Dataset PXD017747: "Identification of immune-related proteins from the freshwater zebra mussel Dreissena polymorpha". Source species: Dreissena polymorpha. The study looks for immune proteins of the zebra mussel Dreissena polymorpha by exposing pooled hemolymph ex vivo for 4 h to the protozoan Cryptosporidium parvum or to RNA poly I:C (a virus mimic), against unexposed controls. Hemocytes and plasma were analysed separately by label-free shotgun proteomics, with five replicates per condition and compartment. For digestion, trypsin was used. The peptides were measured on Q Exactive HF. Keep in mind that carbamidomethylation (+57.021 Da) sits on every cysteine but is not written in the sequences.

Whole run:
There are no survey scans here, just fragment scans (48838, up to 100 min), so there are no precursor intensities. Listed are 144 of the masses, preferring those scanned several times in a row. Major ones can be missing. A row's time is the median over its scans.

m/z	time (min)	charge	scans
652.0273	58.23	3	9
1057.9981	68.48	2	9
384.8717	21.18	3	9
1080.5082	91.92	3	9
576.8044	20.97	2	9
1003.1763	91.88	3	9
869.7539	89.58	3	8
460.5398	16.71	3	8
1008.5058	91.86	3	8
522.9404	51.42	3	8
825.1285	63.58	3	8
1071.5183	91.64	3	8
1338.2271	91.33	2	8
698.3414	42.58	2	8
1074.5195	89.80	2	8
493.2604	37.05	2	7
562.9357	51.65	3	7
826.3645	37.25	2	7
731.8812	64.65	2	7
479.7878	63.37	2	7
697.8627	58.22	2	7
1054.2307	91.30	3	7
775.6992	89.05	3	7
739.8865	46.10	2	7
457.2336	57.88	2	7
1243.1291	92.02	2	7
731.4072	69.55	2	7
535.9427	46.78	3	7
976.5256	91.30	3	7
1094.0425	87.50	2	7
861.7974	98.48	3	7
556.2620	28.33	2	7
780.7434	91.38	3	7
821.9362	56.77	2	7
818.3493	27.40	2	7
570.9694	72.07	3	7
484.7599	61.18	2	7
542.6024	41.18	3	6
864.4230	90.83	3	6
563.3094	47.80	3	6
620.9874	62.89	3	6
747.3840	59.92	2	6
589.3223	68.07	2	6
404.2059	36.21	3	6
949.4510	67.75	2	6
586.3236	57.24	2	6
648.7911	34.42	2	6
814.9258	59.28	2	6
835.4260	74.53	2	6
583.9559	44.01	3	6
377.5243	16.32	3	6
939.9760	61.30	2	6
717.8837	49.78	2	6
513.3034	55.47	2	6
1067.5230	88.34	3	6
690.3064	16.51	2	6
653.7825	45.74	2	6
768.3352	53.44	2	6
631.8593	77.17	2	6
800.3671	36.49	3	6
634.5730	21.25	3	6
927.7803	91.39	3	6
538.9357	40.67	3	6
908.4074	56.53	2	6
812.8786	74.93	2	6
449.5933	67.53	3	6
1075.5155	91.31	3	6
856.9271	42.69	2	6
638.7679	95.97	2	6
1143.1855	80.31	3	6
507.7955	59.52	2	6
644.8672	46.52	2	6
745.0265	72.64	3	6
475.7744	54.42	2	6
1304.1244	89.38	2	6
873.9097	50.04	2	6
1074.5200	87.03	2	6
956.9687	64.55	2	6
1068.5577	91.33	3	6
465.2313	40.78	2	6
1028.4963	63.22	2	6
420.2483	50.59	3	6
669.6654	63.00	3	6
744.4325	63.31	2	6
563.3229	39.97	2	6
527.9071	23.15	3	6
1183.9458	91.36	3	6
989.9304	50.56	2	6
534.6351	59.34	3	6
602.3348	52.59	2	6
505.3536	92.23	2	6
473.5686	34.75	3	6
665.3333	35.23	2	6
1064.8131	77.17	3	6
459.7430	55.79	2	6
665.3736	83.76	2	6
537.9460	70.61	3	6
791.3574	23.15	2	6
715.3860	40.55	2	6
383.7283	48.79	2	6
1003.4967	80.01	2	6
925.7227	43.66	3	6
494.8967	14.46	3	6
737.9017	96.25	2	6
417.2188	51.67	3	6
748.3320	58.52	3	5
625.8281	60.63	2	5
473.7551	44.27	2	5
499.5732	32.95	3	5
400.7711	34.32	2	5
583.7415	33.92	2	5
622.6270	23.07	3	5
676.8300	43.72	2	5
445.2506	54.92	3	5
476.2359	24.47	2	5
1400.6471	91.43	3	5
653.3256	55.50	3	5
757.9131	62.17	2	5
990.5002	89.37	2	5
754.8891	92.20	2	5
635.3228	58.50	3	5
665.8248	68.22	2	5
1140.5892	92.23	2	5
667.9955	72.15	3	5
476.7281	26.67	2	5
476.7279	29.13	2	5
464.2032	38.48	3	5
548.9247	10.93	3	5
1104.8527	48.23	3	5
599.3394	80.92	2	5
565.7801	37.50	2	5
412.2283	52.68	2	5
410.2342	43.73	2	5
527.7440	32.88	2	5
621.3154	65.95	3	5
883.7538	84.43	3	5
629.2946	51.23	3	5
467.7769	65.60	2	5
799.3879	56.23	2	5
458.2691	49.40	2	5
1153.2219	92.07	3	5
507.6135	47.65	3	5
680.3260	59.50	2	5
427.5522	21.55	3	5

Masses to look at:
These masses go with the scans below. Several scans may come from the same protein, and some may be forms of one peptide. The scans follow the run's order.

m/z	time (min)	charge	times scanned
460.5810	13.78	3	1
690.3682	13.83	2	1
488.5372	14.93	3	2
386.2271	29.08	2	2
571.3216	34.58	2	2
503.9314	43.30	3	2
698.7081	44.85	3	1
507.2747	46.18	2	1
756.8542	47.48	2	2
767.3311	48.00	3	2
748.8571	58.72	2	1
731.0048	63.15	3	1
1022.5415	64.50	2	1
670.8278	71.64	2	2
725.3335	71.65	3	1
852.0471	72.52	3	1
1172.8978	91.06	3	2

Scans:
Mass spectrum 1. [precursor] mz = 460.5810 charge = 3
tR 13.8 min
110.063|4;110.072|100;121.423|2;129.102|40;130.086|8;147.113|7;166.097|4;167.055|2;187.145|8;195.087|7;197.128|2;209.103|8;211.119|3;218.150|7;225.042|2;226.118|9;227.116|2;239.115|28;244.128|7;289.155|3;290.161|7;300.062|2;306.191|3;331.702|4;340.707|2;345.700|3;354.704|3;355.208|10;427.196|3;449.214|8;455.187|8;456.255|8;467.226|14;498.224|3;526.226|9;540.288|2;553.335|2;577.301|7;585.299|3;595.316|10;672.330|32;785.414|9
Leading candidate: HTLDKISETHAK (prob. 0.99)
Peaks accounted for: 147.113 -> y1, 218.150 -> y2, 355.208 -> y3, 456.255 -> y4, 585.299 -> y5, 672.330 -> y6, 785.414 -> y7, 239.115 -> b2, 467.226 -> b4, 595.316 -> b5, 354.704 -> b6^2+, 129.102 -> y1-H2O, 130.086 -> y1-NH3, 449.214 -> b4-H2O, 289.155 -> b5-H2O^2+, 345.700 -> b6-H2O^2+, 211.119 -> a2, 209.103 -> internal-HA, 244.128 -> internal-DK, 455.187 -> internal-SETH, 110.072 -> H immonium

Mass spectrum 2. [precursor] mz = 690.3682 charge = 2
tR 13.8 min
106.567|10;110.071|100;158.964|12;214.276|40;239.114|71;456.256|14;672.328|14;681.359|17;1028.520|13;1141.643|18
Same neutral mass as scan 1, in a different charge state and at about the same time. The peaks in common include scan 1's b2, y4 and y6.
Leading candidate: HTLDKISETHAK (prob. 0.90)
Peaks accounted for: 456.256 -> y4, 672.328 -> y6, 1028.520 -> y9, 239.114 -> b2, 681.359 -> parent-H2O^2+, 110.071 -> H immonium

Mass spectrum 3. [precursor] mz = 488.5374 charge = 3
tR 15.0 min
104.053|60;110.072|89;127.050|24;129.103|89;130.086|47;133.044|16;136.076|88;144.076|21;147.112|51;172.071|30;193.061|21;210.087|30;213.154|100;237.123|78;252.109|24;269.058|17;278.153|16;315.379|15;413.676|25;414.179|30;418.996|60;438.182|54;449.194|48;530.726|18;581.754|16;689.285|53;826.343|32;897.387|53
Leading candidate: NGMTYAHNHCMK (prob. 0.99)
Peaks accounted for: 147.112 -> y1, 278.153 -> y2, 438.182 -> y3, 689.285 -> y5, 826.343 -> y6, 413.676 -> y6^2+, 897.387 -> y7, 449.194 -> y7^2+, 530.726 -> y8^2+, 172.071 -> b2, 129.103 -> y1-H2O, 130.086 -> y1-NH3, 144.076 -> a2, 252.109 -> internal-HN, 104.053 -> M immonium, 110.072 -> H immonium, 133.044 -> C(cam) immonium, 136.076 -> Y immonium

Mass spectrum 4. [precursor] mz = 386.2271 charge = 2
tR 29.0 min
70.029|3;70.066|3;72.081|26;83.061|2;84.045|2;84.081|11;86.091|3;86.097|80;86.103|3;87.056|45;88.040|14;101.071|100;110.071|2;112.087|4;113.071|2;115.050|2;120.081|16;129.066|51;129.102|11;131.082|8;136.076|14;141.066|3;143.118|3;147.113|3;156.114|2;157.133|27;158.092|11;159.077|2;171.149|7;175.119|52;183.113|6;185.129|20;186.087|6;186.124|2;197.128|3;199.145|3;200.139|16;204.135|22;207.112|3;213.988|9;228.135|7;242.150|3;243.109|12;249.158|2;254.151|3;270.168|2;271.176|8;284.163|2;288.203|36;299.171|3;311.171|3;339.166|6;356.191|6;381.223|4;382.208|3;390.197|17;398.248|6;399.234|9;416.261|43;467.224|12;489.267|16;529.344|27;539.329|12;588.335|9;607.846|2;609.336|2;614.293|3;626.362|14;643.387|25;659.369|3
Leading candidate: GANLQIR (prob. 0.80); else another sequence or form (prob. 0.20)
Peaks accounted for: 175.119 -> y1, 288.203 -> y2, 416.261 -> y3, 529.344 -> y4, 643.387 -> y5, 129.066 -> b2, 243.109 -> b3, 356.191 -> b4, 158.092 -> y1-NH3, 271.176 -> y2-NH3, 398.248 -> y3-H2O, 399.234 -> y3-NH3, 626.362 -> y5-NH3, 339.166 -> b4-NH3, 467.224 -> b5-NH3, 101.071 -> a2, 186.087 -> internal-AN, 200.139 -> internal-NL-CO, 228.135 -> internal-NL, 242.150 -> internal-LQ, 299.171 -> internal-ANL, 84.045 -> Q-NH3 immonium, 86.097 -> L/I immonium, 87.056 -> N immonium, 112.087 -> R-NH3 immonium
Apparently also in the isolation window: LAVVGEGK, charge 2, m/z 386.73; its peaks: 147.113 -> y1, 185.129 -> b2, 204.135 -> y2, 390.197 -> y4, 489.267 -> y5, 588.335 -> y6, 659.369 -> y7

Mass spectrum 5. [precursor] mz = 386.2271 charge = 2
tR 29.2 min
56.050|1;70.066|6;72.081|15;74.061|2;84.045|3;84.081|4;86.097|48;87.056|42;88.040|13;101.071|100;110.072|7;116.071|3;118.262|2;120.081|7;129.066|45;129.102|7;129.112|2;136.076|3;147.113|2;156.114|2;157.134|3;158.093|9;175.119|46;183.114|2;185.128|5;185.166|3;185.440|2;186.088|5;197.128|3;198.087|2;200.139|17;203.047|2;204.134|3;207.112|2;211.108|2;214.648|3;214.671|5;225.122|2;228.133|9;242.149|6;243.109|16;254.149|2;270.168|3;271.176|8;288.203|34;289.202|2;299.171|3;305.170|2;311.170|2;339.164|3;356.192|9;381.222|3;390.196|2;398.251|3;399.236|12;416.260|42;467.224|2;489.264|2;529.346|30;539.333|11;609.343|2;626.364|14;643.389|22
Leading candidate: GANLQIR (prob. 0.80); else another sequence or form (prob. 0.20)
Peaks accounted for: 175.119 -> y1, 288.203 -> y2, 416.260 -> y3, 529.346 -> y4, 643.389 -> y5, 129.066 -> b2, 243.109 -> b3, 356.192 -> b4, 158.093 -> y1-NH3, 271.176 -> y2-NH3, 398.251 -> y3-H2O, 399.236 -> y3-NH3, 626.364 -> y5-NH3, 339.164 -> b4-NH3, 467.224 -> b5-NH3, 101.071 -> a2, 186.088 -> internal-AN, 200.139 -> internal-NL-CO, 228.133 -> internal-NL, 242.149 -> internal-LQ, 299.171 -> internal-ANL, 84.045 -> Q-NH3 immonium, 86.097 -> L/I immonium, 87.056 -> N immonium, 129.112 -> R immonium

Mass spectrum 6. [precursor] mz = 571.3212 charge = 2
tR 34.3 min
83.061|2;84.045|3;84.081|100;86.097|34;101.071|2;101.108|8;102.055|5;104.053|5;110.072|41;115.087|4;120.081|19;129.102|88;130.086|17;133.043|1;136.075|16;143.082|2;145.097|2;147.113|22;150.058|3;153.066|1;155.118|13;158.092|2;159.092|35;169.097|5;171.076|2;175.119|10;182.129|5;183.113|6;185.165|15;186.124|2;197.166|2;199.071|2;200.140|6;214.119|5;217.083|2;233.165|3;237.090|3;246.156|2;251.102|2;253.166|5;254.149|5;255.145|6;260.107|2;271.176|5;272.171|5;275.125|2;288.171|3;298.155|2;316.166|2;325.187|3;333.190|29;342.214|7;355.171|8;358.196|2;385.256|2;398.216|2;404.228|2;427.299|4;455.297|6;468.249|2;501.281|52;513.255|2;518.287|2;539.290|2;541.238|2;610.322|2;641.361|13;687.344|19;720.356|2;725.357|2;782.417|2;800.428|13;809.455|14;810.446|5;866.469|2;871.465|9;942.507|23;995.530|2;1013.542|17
Leading candidate: KAAALGEPAWK (prob. 0.99)
Peaks accounted for: 147.113 -> y1, 333.190 -> y2, 404.228 -> y3, 501.281 -> y4, 687.344 -> y6, 800.428 -> y7, 871.465 -> y8, 942.507 -> y9, 1013.542 -> y10, 200.140 -> b2, 271.176 -> b3, 342.214 -> b4, 455.297 -> b5, 641.361 -> b7, 809.455 -> b9, 995.530 -> b10, 129.102 -> y1-H2O, 130.086 -> y1-NH3, 316.166 -> y2-NH3, 782.417 -> y7-H2O, 182.129 -> b2-H2O, 183.113 -> b2-NH3, 253.166 -> b3-H2O, 254.149 -> b3-NH3, 325.187 -> b4-NH3, 101.108 -> a1, 427.299 -> a5, 115.087 -> internal-AA-CO, 143.082 -> internal-AA, 169.097 -> internal-PA, 214.119 -> internal-AAA, 84.045 -> E-H2O immonium, 84.081 -> K-NH3 immonium, 86.097 -> L/I immonium, 102.055 -> E immonium, 159.092 -> W immonium

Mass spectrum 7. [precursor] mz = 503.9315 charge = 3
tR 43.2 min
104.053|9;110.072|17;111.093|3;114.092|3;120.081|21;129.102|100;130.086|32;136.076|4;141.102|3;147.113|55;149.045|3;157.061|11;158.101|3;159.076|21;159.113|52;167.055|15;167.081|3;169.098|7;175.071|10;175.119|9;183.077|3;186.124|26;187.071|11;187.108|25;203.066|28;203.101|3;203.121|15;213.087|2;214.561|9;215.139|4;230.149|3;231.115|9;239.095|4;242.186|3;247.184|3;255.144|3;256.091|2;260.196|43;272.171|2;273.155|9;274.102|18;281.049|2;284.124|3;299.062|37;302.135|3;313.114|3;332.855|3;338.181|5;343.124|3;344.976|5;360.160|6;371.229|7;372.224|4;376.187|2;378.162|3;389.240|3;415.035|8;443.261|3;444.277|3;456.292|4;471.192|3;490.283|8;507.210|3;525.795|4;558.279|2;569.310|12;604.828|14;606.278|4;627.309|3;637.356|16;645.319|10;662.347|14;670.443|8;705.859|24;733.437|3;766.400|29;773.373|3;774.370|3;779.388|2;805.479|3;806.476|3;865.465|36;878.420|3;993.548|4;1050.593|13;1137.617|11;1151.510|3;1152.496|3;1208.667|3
Leading candidate: VSDASGKVEFTELK (prob. 0.99)
Peaks accounted for: 147.113 -> y1, 260.196 -> y2, 389.240 -> y3, 490.283 -> y4, 637.356 -> y5, 766.400 -> y6, 865.465 -> y7, 1050.593 -> y9, 525.795 -> y9^2+, 1137.617 -> y10, 569.310 -> y10^2+, 604.828 -> y11^2+, 662.347 -> y12^2+, 705.859 -> y13^2+, 187.108 -> b2, 302.135 -> b3, 645.319 -> b7, 129.102 -> y1-H2O, 130.086 -> y1-NH3, 242.186 -> y2-H2O, 371.229 -> y3-H2O, 169.098 -> b2-H2O, 284.124 -> b3-H2O, 627.309 -> b7-H2O, 159.113 -> a2, 159.076 -> internal-AS, 175.071 -> internal-SD-CO, 186.124 -> internal-GK, 187.071 -> internal-DA, 203.066 -> internal-SD, 255.144 -> internal-SGK-H2O, 256.091 -> internal-SDA-H2O, 273.155 -> internal-SGK, 274.102 -> internal-SDA, 372.224 -> internal-SGKV, 376.187 -> internal-VEF, 507.210 -> internal-EFTE, 120.081 -> F immonium

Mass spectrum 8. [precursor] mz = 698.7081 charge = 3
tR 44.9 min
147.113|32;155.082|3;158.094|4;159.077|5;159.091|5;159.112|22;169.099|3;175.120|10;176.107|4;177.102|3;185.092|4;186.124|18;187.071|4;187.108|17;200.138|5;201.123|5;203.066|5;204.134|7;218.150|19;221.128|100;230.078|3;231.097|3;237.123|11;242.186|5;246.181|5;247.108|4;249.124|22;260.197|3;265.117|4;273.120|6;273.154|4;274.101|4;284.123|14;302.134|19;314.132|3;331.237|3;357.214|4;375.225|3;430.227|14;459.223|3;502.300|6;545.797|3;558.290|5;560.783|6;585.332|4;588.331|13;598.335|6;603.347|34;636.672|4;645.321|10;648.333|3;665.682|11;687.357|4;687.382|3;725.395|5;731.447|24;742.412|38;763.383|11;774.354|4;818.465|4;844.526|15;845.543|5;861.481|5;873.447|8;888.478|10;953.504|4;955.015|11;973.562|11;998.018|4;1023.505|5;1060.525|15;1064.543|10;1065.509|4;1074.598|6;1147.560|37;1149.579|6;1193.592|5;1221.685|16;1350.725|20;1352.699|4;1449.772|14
Relative to scan 7, the neutral mass is about 584.33 Da heavier. The peaks in common include that scan's b2, b3, b7 and y1. Shifted by that mass: scan 7's y2 to 844.526 (y8 here), y3 to 973.562 (y9 here), y4 to 1074.598 (y10 here), y5 to 1221.685 (y11 here), y6 to 1350.725 (y12 here).
Leading candidate: VSDASGKVEFTELKTGNIAK (prob. 0.99)
Peaks accounted for: 147.113 -> y1, 218.150 -> y2, 331.237 -> y3, 502.300 -> y5, 603.347 -> y6, 731.447 -> y7, 844.526 -> y8, 973.562 -> y9, 1074.598 -> y10, 1221.685 -> y11, 1350.725 -> y12, 1449.772 -> y13, 725.395 -> y13^2+, 861.481 -> y16^2+, 598.335 -> y17^3+, 636.672 -> y18^3+, 998.018 -> y19^2+, 665.682 -> y19^3+, 187.108 -> b2, 302.134 -> b3, 645.321 -> b7, 873.447 -> b9, 200.138 -> y2-H2O, 201.123 -> y2-NH3, 585.332 -> y6-H2O, 357.214 -> y7-H2O^2+, 888.478 -> y17-NH3^2+, 169.099 -> b2-H2O, 284.123 -> b3-H2O, 159.112 -> a2, 159.077 -> internal-AS, 186.124 -> internal-GK, 187.071 -> internal-DA, 203.066 -> internal-SD, 221.128 -> internal-FT-CO, 231.097 -> internal-TE, 242.186 -> internal-LK, 249.124 -> internal-FT, 273.120 -> internal-TGN, 273.154 -> internal-SGK, 274.101 -> internal-SDA

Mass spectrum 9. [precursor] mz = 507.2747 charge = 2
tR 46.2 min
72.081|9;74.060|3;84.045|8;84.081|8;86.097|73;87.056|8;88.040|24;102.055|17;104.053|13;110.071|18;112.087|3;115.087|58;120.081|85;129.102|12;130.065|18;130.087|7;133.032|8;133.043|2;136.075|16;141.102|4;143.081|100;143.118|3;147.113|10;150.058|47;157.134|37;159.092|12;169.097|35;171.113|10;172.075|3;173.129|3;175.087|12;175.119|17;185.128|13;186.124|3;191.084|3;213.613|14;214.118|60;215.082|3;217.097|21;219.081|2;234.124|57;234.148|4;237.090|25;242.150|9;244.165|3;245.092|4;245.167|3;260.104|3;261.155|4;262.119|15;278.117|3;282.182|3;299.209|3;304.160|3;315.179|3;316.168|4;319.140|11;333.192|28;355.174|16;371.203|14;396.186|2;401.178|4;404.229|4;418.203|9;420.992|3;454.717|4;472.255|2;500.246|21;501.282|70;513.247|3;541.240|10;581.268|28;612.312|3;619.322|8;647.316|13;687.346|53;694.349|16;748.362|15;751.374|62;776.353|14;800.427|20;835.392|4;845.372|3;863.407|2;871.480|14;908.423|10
Compared with scan 6, this peptide measures about 128.09 Da lighter. The peaks in common include that scan's y1, y2, y3, y4, y6 and y7. Moved by the same mass: scan 6's b3 to 143.081 (b2 here), b4 to 214.118 (b3 here).
Leading candidate: AAALGEPAWK (prob. 0.99)
Peaks accounted for: 147.113 -> y1, 333.192 -> y2, 404.229 -> y3, 501.282 -> y4, 687.346 -> y6, 800.427 -> y7, 143.081 -> b2, 214.118 -> b3, 129.102 -> y1-H2O, 130.087 -> y1-NH3, 315.179 -> y2-H2O, 316.168 -> y2-NH3, 612.312 -> y5-H2O, 115.087 -> a2, 186.124 -> a3, 242.150 -> internal-ALG, 355.174 -> internal-PAW, 84.045 -> E-H2O immonium, 84.081 -> K-NH3 immonium, 86.097 -> L/I immonium, 102.055 -> E immonium, 159.092 -> W immonium
Apparently also in the isolation window: RVDEFESM, charge 2, m/z 506.72; its peaks: 150.058 -> y1, 237.090 -> y2, 371.203 -> b3, 500.246 -> b4, 647.316 -> b5, 776.353 -> b6

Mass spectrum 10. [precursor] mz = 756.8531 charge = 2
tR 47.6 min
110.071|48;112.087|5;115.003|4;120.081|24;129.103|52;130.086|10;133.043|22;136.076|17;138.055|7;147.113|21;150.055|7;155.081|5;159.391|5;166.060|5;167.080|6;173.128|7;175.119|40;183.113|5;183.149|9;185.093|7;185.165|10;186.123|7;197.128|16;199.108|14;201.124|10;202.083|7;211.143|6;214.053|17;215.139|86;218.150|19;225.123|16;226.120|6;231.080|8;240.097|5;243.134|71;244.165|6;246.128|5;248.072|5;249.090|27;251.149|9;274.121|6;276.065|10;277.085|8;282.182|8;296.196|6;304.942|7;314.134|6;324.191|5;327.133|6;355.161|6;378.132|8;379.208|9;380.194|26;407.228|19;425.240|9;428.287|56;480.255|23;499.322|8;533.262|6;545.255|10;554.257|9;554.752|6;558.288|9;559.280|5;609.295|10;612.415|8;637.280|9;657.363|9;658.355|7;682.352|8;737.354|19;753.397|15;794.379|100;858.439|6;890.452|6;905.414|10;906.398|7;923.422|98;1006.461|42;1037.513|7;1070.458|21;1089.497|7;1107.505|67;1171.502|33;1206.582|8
Leading candidate: ELVTM[+15.9949]EGGAETGFR (prob. 0.99)
Peaks accounted for: 175.119 -> y1, 379.208 -> y3, 480.255 -> y4, 609.295 -> y5, 737.354 -> y7, 794.379 -> y8, 923.422 -> y9, 1070.458 -> y10, 1171.502 -> y11, 243.134 -> b2, 905.414 -> y9-H2O, 906.398 -> y9-NH3, 1006.461 -> y10-CH4SO, 1107.505 -> y11-CH4SO, 225.123 -> b2-H2O, 324.191 -> b3-H2O, 425.240 -> b4-H2O, 215.139 -> a2, 173.128 -> internal-VT-CO, 183.113 -> internal-VT-H2O, 201.124 -> internal-VT, 231.080 -> internal-TM[+15.9949]-H2O, 249.090 -> internal-TM[+15.9949], 277.085 -> internal-M[+15.9949]E, 378.132 -> internal-TM[+15.9949]E, 112.087 -> R-NH3 immonium, 120.081 -> F immonium

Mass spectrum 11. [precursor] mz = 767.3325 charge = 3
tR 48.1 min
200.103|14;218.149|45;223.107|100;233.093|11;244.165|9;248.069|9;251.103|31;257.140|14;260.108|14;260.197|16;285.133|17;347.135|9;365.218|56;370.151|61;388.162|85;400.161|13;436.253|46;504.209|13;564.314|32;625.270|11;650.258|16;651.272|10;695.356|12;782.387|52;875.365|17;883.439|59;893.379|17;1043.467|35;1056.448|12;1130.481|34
Leading candidate: SYHYENYADVCVSM[+15.9949]QAFAK selected as M+1 (prob. 0.55); else SYH[+15.9949]YENYADVCVSMQAFAK selected as M+1 (prob. 0.35)
Peaks accounted for, taking the likeliest candidate: 218.149 -> y2, 365.218 -> y3, 436.253 -> y4, 564.314 -> y5, 251.103 -> b2, 388.162 -> b3, 233.093 -> b2-H2O, 370.151 -> b3-H2O, 223.107 -> a2, 200.103 -> internal-QA, 260.108 -> internal-VC

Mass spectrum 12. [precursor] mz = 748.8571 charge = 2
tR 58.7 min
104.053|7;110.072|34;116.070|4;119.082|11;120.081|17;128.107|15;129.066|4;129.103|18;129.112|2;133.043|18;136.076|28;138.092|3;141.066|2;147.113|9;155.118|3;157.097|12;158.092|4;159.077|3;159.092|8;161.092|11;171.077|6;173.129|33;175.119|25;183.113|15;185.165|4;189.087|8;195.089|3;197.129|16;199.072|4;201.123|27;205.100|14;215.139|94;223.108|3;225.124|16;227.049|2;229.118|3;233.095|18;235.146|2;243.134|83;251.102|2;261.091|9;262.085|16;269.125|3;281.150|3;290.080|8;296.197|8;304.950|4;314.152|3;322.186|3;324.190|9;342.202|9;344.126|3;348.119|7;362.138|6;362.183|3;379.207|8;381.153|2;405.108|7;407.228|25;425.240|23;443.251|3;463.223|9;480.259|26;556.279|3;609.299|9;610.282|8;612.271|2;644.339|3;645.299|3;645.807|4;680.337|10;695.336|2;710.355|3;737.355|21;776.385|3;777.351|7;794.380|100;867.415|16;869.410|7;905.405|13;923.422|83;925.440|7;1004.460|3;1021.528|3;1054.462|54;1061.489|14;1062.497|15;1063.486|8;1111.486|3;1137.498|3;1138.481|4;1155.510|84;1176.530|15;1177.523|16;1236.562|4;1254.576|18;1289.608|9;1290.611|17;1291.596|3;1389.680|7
Against scan 10, this peptide measures about 15.99 Da lighter. Shared peaks include scan 10's b2, y1, y3, y4, y5, y7, y8 and y9. Moved by the same mass: that scan's y10 to 1054.462, y11 to 1155.510.
Leading candidate: ELVTMEGGAETGFR (prob. 0.99)
Peaks accounted for: 175.119 -> y1, 322.186 -> y2, 379.207 -> y3, 480.259 -> y4, 609.299 -> y5, 680.337 -> y6, 737.355 -> y7, 794.380 -> y8, 923.422 -> y9, 1054.462 -> y10, 1155.510 -> y11, 1254.576 -> y12, 243.134 -> b2, 342.202 -> b3, 443.251 -> b4, 158.092 -> y1-NH3, 362.183 -> y3-NH3, 777.351 -> y8-NH3, 905.405 -> y9-H2O, 1137.498 -> y11-H2O, 1138.481 -> y11-NH3, 1236.562 -> y12-H2O, 225.124 -> b2-H2O, 324.190 -> b3-H2O, 425.240 -> b4-H2O, 556.279 -> b5-H2O, 215.139 -> a2, 129.066 -> internal-GA, 141.066 -> internal-TG-H2O, 159.077 -> internal-TG, 173.129 -> internal-VT-CO, 183.113 -> internal-VT-H2O, 201.123 -> internal-VT, 205.100 -> internal-TM-CO, 233.095 -> internal-TM, 261.091 -> internal-ME, 344.126 -> internal-TME-H2O, 362.138 -> internal-TME, 104.053 -> M immonium, 120.081 -> F immonium, 129.112 -> R immonium

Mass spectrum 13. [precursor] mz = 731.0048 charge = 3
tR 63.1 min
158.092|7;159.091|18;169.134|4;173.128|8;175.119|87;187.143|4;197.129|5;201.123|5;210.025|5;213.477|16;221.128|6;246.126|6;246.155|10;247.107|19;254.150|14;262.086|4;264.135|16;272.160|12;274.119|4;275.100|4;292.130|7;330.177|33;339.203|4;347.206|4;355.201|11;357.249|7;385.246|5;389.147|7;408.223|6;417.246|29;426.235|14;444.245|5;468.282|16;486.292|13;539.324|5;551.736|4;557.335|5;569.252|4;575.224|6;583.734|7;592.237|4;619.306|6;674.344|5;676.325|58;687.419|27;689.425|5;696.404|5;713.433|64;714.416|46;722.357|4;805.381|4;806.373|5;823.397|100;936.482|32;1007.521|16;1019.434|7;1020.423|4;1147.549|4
Leading candidate: QYNWKDSNM[+15.9949]ALFGSDLER selected as M+1 (prob. 0.90)
Peaks accounted for: 175.119 -> y1, 417.246 -> y3, 619.306 -> y5, 676.325 -> y6, 823.397 -> y7, 936.482 -> y8, 1007.521 -> y9, 292.130 -> b2, 158.092 -> y1-NH3, 805.381 -> y7-H2O, 806.373 -> y7-NH3, 274.119 -> b2-H2O, 275.100 -> b2-NH3, 389.147 -> b3-NH3, 575.224 -> b4-NH3, 1019.434 -> b8-NH3, 583.734 -> b9-NH3^2+, 264.135 -> a2, 262.086 -> internal-NM[+15.9949], 159.091 -> W immonium

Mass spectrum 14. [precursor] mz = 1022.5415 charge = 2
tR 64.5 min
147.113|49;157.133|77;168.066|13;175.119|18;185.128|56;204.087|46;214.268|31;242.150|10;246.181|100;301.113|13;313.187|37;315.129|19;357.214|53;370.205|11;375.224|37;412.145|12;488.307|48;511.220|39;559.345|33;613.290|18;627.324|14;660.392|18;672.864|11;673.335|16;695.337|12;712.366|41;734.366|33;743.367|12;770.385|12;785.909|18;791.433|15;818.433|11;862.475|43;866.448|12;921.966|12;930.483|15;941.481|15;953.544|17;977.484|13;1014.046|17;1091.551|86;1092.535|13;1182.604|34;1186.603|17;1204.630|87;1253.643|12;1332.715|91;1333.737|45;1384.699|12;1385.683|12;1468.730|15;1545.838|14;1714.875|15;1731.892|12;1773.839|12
Leading candidate: AIQGENVKLNDAMTALEVK (prob. 0.99)
Peaks accounted for: 147.113 -> y1, 246.181 -> y2, 375.224 -> y3, 488.307 -> y4, 559.345 -> y5, 660.392 -> y6, 791.433 -> y7, 862.475 -> y8, 977.484 -> y9, 1091.551 -> y10, 1204.630 -> y11, 1332.715 -> y12, 1545.838 -> y14, 1731.892 -> y16, 866.448 -> y16^2+, 930.483 -> y17^2+, 185.128 -> b2, 313.187 -> b3, 370.205 -> b4, 613.290 -> b6, 712.366 -> b7, 953.544 -> b9, 1182.604 -> b11, 1253.643 -> b12, 627.324 -> b12^2+, 1384.699 -> b13, 743.367 -> b14^2+, 357.214 -> y3-H2O, 1186.603 -> y11-H2O, 1714.875 -> y16-NH3, 921.966 -> y17-NH3^2+, 695.337 -> b7-NH3, 1468.730 -> b14-NH3, 734.366 -> b14-H2O^2+, 770.385 -> b15-NH3^2+, 157.133 -> a2, 1014.046 -> parent-NH3^2+, 242.150 -> internal-IQ, 301.113 -> internal-GEN, 315.129 -> internal-QGE

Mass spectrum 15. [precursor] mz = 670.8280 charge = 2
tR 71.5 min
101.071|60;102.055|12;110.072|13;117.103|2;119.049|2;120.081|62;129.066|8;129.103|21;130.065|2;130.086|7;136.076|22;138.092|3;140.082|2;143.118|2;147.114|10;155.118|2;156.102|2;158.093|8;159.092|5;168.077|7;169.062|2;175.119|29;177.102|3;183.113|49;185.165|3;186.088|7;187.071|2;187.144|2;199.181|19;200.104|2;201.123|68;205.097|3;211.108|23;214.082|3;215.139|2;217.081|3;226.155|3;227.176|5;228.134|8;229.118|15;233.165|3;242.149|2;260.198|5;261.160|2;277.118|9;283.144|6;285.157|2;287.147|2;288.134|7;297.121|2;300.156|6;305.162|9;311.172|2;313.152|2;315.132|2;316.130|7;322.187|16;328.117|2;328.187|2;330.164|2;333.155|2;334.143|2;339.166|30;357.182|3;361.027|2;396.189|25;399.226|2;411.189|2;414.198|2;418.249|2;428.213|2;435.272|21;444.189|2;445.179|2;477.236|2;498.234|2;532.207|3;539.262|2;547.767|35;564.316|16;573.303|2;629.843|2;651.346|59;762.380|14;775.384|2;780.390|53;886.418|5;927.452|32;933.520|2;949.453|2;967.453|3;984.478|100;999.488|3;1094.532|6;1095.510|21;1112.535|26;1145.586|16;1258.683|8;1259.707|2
Leading candidate: EVQGFESELFR (prob. 0.99)
Peaks accounted for: 175.119 -> y1, 322.187 -> y2, 435.272 -> y3, 564.316 -> y4, 651.346 -> y5, 780.390 -> y6, 927.452 -> y7, 984.478 -> y8, 1112.535 -> y9, 229.118 -> b2, 414.198 -> b4, 158.093 -> y1-NH3, 305.162 -> y2-NH3, 418.249 -> y3-NH3, 762.380 -> y6-H2O, 967.453 -> y8-NH3, 1094.532 -> y9-H2O, 1095.510 -> y9-NH3, 547.767 -> y9-H2O^2+, 211.108 -> b2-H2O, 339.166 -> b3-H2O, 396.189 -> b4-H2O, 102.055 -> a1, 201.123 -> a2, 177.102 -> internal-GF-CO, 186.088 -> internal-QG, 205.097 -> internal-GF, 217.081 -> internal-ES, 228.134 -> internal-VQ, 233.165 -> internal-LF-CO, 261.160 -> internal-LF, 277.118 -> internal-FE, 285.157 -> internal-VQG, 330.164 -> internal-SEL, 333.155 -> internal-QGF, 477.236 -> internal-SELF, 101.071 -> Q immonium, 120.081 -> F immonium

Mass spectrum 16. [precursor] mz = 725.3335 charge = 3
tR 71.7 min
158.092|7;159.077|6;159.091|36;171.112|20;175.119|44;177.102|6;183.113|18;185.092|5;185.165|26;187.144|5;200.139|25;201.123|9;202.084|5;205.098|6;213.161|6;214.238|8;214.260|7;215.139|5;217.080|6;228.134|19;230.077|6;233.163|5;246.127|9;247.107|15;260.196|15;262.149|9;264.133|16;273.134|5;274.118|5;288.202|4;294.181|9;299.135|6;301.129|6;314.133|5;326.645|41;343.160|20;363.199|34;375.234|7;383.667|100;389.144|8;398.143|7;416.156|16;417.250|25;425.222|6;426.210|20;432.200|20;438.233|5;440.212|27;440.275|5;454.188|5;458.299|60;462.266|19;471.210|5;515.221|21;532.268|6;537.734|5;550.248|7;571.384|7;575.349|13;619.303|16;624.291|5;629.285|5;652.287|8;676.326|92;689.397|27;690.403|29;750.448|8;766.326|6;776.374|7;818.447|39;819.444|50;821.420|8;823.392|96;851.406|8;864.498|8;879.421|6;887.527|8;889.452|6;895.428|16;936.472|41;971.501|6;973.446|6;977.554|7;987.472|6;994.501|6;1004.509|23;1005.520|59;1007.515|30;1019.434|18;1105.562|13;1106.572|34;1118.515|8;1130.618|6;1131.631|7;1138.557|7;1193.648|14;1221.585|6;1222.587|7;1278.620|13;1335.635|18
Leading candidate: QYNWKDSNMALFGSDLER (prob. 0.90)
Peaks accounted for: 175.119 -> y1, 417.250 -> y3, 532.268 -> y4, 619.303 -> y5, 676.326 -> y6, 823.392 -> y7, 936.472 -> y8, 1007.515 -> y9, 1138.557 -> y10, 158.092 -> y1-NH3, 274.118 -> b2-H2O, 389.144 -> b3-NH3, 264.133 -> a2, 159.091 -> W immonium
Apparently also in the isolation window: LGGDTWENLVTSR, charge 2, m/z 724.37; its peaks: 171.112 -> b2, 228.134 -> b3, 262.149 -> y2, 343.160 -> b4, 363.199 -> y3, 462.266 -> y4, 575.349 -> y5, 689.397 -> y6, 1004.509 -> y8, 1105.562 -> y9

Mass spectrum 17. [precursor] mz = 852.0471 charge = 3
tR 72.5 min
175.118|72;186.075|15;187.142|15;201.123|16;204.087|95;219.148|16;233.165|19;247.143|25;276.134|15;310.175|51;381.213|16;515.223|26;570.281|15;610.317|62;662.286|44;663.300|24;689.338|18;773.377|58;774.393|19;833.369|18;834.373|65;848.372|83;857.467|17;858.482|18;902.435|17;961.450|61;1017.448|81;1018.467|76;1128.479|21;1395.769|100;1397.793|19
Leading candidate: YDVHFWIGSESSQDEYGTAAYK selected as M+1 (prob. 0.99)
Peaks accounted for: 310.175 -> y2, 381.213 -> y3, 610.317 -> y6, 773.377 -> y7, 902.435 -> y8, 1017.448 -> y9, 515.223 -> b4, 662.286 -> b5, 848.372 -> b6, 961.450 -> b7, 1018.467 -> b8, 1128.479 -> y10-NH3, 570.281 -> internal-VHFW

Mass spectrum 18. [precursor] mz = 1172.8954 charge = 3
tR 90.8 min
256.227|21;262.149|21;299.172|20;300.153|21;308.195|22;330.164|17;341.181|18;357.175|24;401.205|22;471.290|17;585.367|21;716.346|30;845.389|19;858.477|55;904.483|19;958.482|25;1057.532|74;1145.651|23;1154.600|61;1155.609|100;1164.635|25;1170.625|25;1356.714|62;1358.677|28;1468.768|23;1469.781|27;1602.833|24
Leading candidate: ADLGSDDVFLFDSCEQIFVWIGQNASPAEKR selected as M+2 (prob. 0.60); else another sequence or form (prob. 0.40)
Peaks accounted for: 1057.532 -> y10, 1170.625 -> y11, 1356.714 -> y12, 1602.833 -> y14, 858.477 -> y15^2+, 300.153 -> b3, 357.175 -> b4, 299.172 -> internal-IGQ

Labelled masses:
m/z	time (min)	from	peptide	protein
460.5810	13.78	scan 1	HTLDKISETHAK	C1q domain-containing protein (A0A9D3Y545)
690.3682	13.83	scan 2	HTLDKISETHAK	C1q domain-containing protein (A0A9D3Y545)
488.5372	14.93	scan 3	NGMTYAHNHCMK	Actin-modulator (A0A9D4MQI3)
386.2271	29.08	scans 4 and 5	GANLQIR (uncertain)	Actin-modulator (A0A9D4MQI3), if the peptide is right
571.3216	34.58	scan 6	KAAALGEPAWK	Actin-modulator (A0A9D4MQI3)
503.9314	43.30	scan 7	VSDASGKVEFTELK	Actin-modulator (A0A9D4MQI3)
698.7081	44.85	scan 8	VSDASGKVEFTELKTGNIAK	Actin-modulator (A0A9D4MQI3)
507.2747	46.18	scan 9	AAALGEPAWK	Actin-modulator (A0A9D4MQI3)
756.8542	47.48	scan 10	ELVTM[+15.9949]EGGAETGFR	Actin-modulator (A0A9D4MQI3)
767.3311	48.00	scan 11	SYHYENYADVCVSM[+15.9949]QAFAK selected as M+1 (site uncertain)	C1q domain-containing protein (A0A9D3Y545)
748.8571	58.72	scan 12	ELVTMEGGAETGFR	Actin-modulator (A0A9D4MQI3)
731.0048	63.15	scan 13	QYNWKDSNM[+15.9949]ALFGSDLER selected as M+1	Actin-modulator (A0A9D4MQI3)
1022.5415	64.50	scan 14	AIQGENVKLNDAMTALEVK	C1q domain-containing protein (A0A9D3Y545)
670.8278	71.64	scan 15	EVQGFESELFR	Actin-modulator (A0A9D4MQI3)
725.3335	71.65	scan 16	QYNWKDSNMALFGSDLER	Actin-modulator (A0A9D4MQI3)
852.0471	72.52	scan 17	YDVHFWIGSESSQDEYGTAAYK selected as M+1	Actin-modulator (A0A9D4MQI3)
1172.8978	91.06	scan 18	ADLGSDDVFLFDSCEQIFVWIGQNASPAEKR selected as M+2 (uncertain)	Actin-modulator (A0A9D4MQI3), if the peptide is right

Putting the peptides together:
- Scans 1, 2, 11 and 14: 3 peptides of C1q domain-containing protein (DPMN_192666, A0A9D3Y545). These scans cover residues 46-57, 64-82 and 212-230 of its 264 residues.
- Scans 3, 6, 7, 8, 9, 10, 12, 13, 15, 16 and 17: 9 peptides of Actin-modulator (DPMN_005511, A0A9D4MQI3). These scans cover residues 71-88, 92-102, 153-174, 191-201, 206-219, 339-358 and 390-401 of its 427 residues. Scans 4, 5 and 18 may belong here too.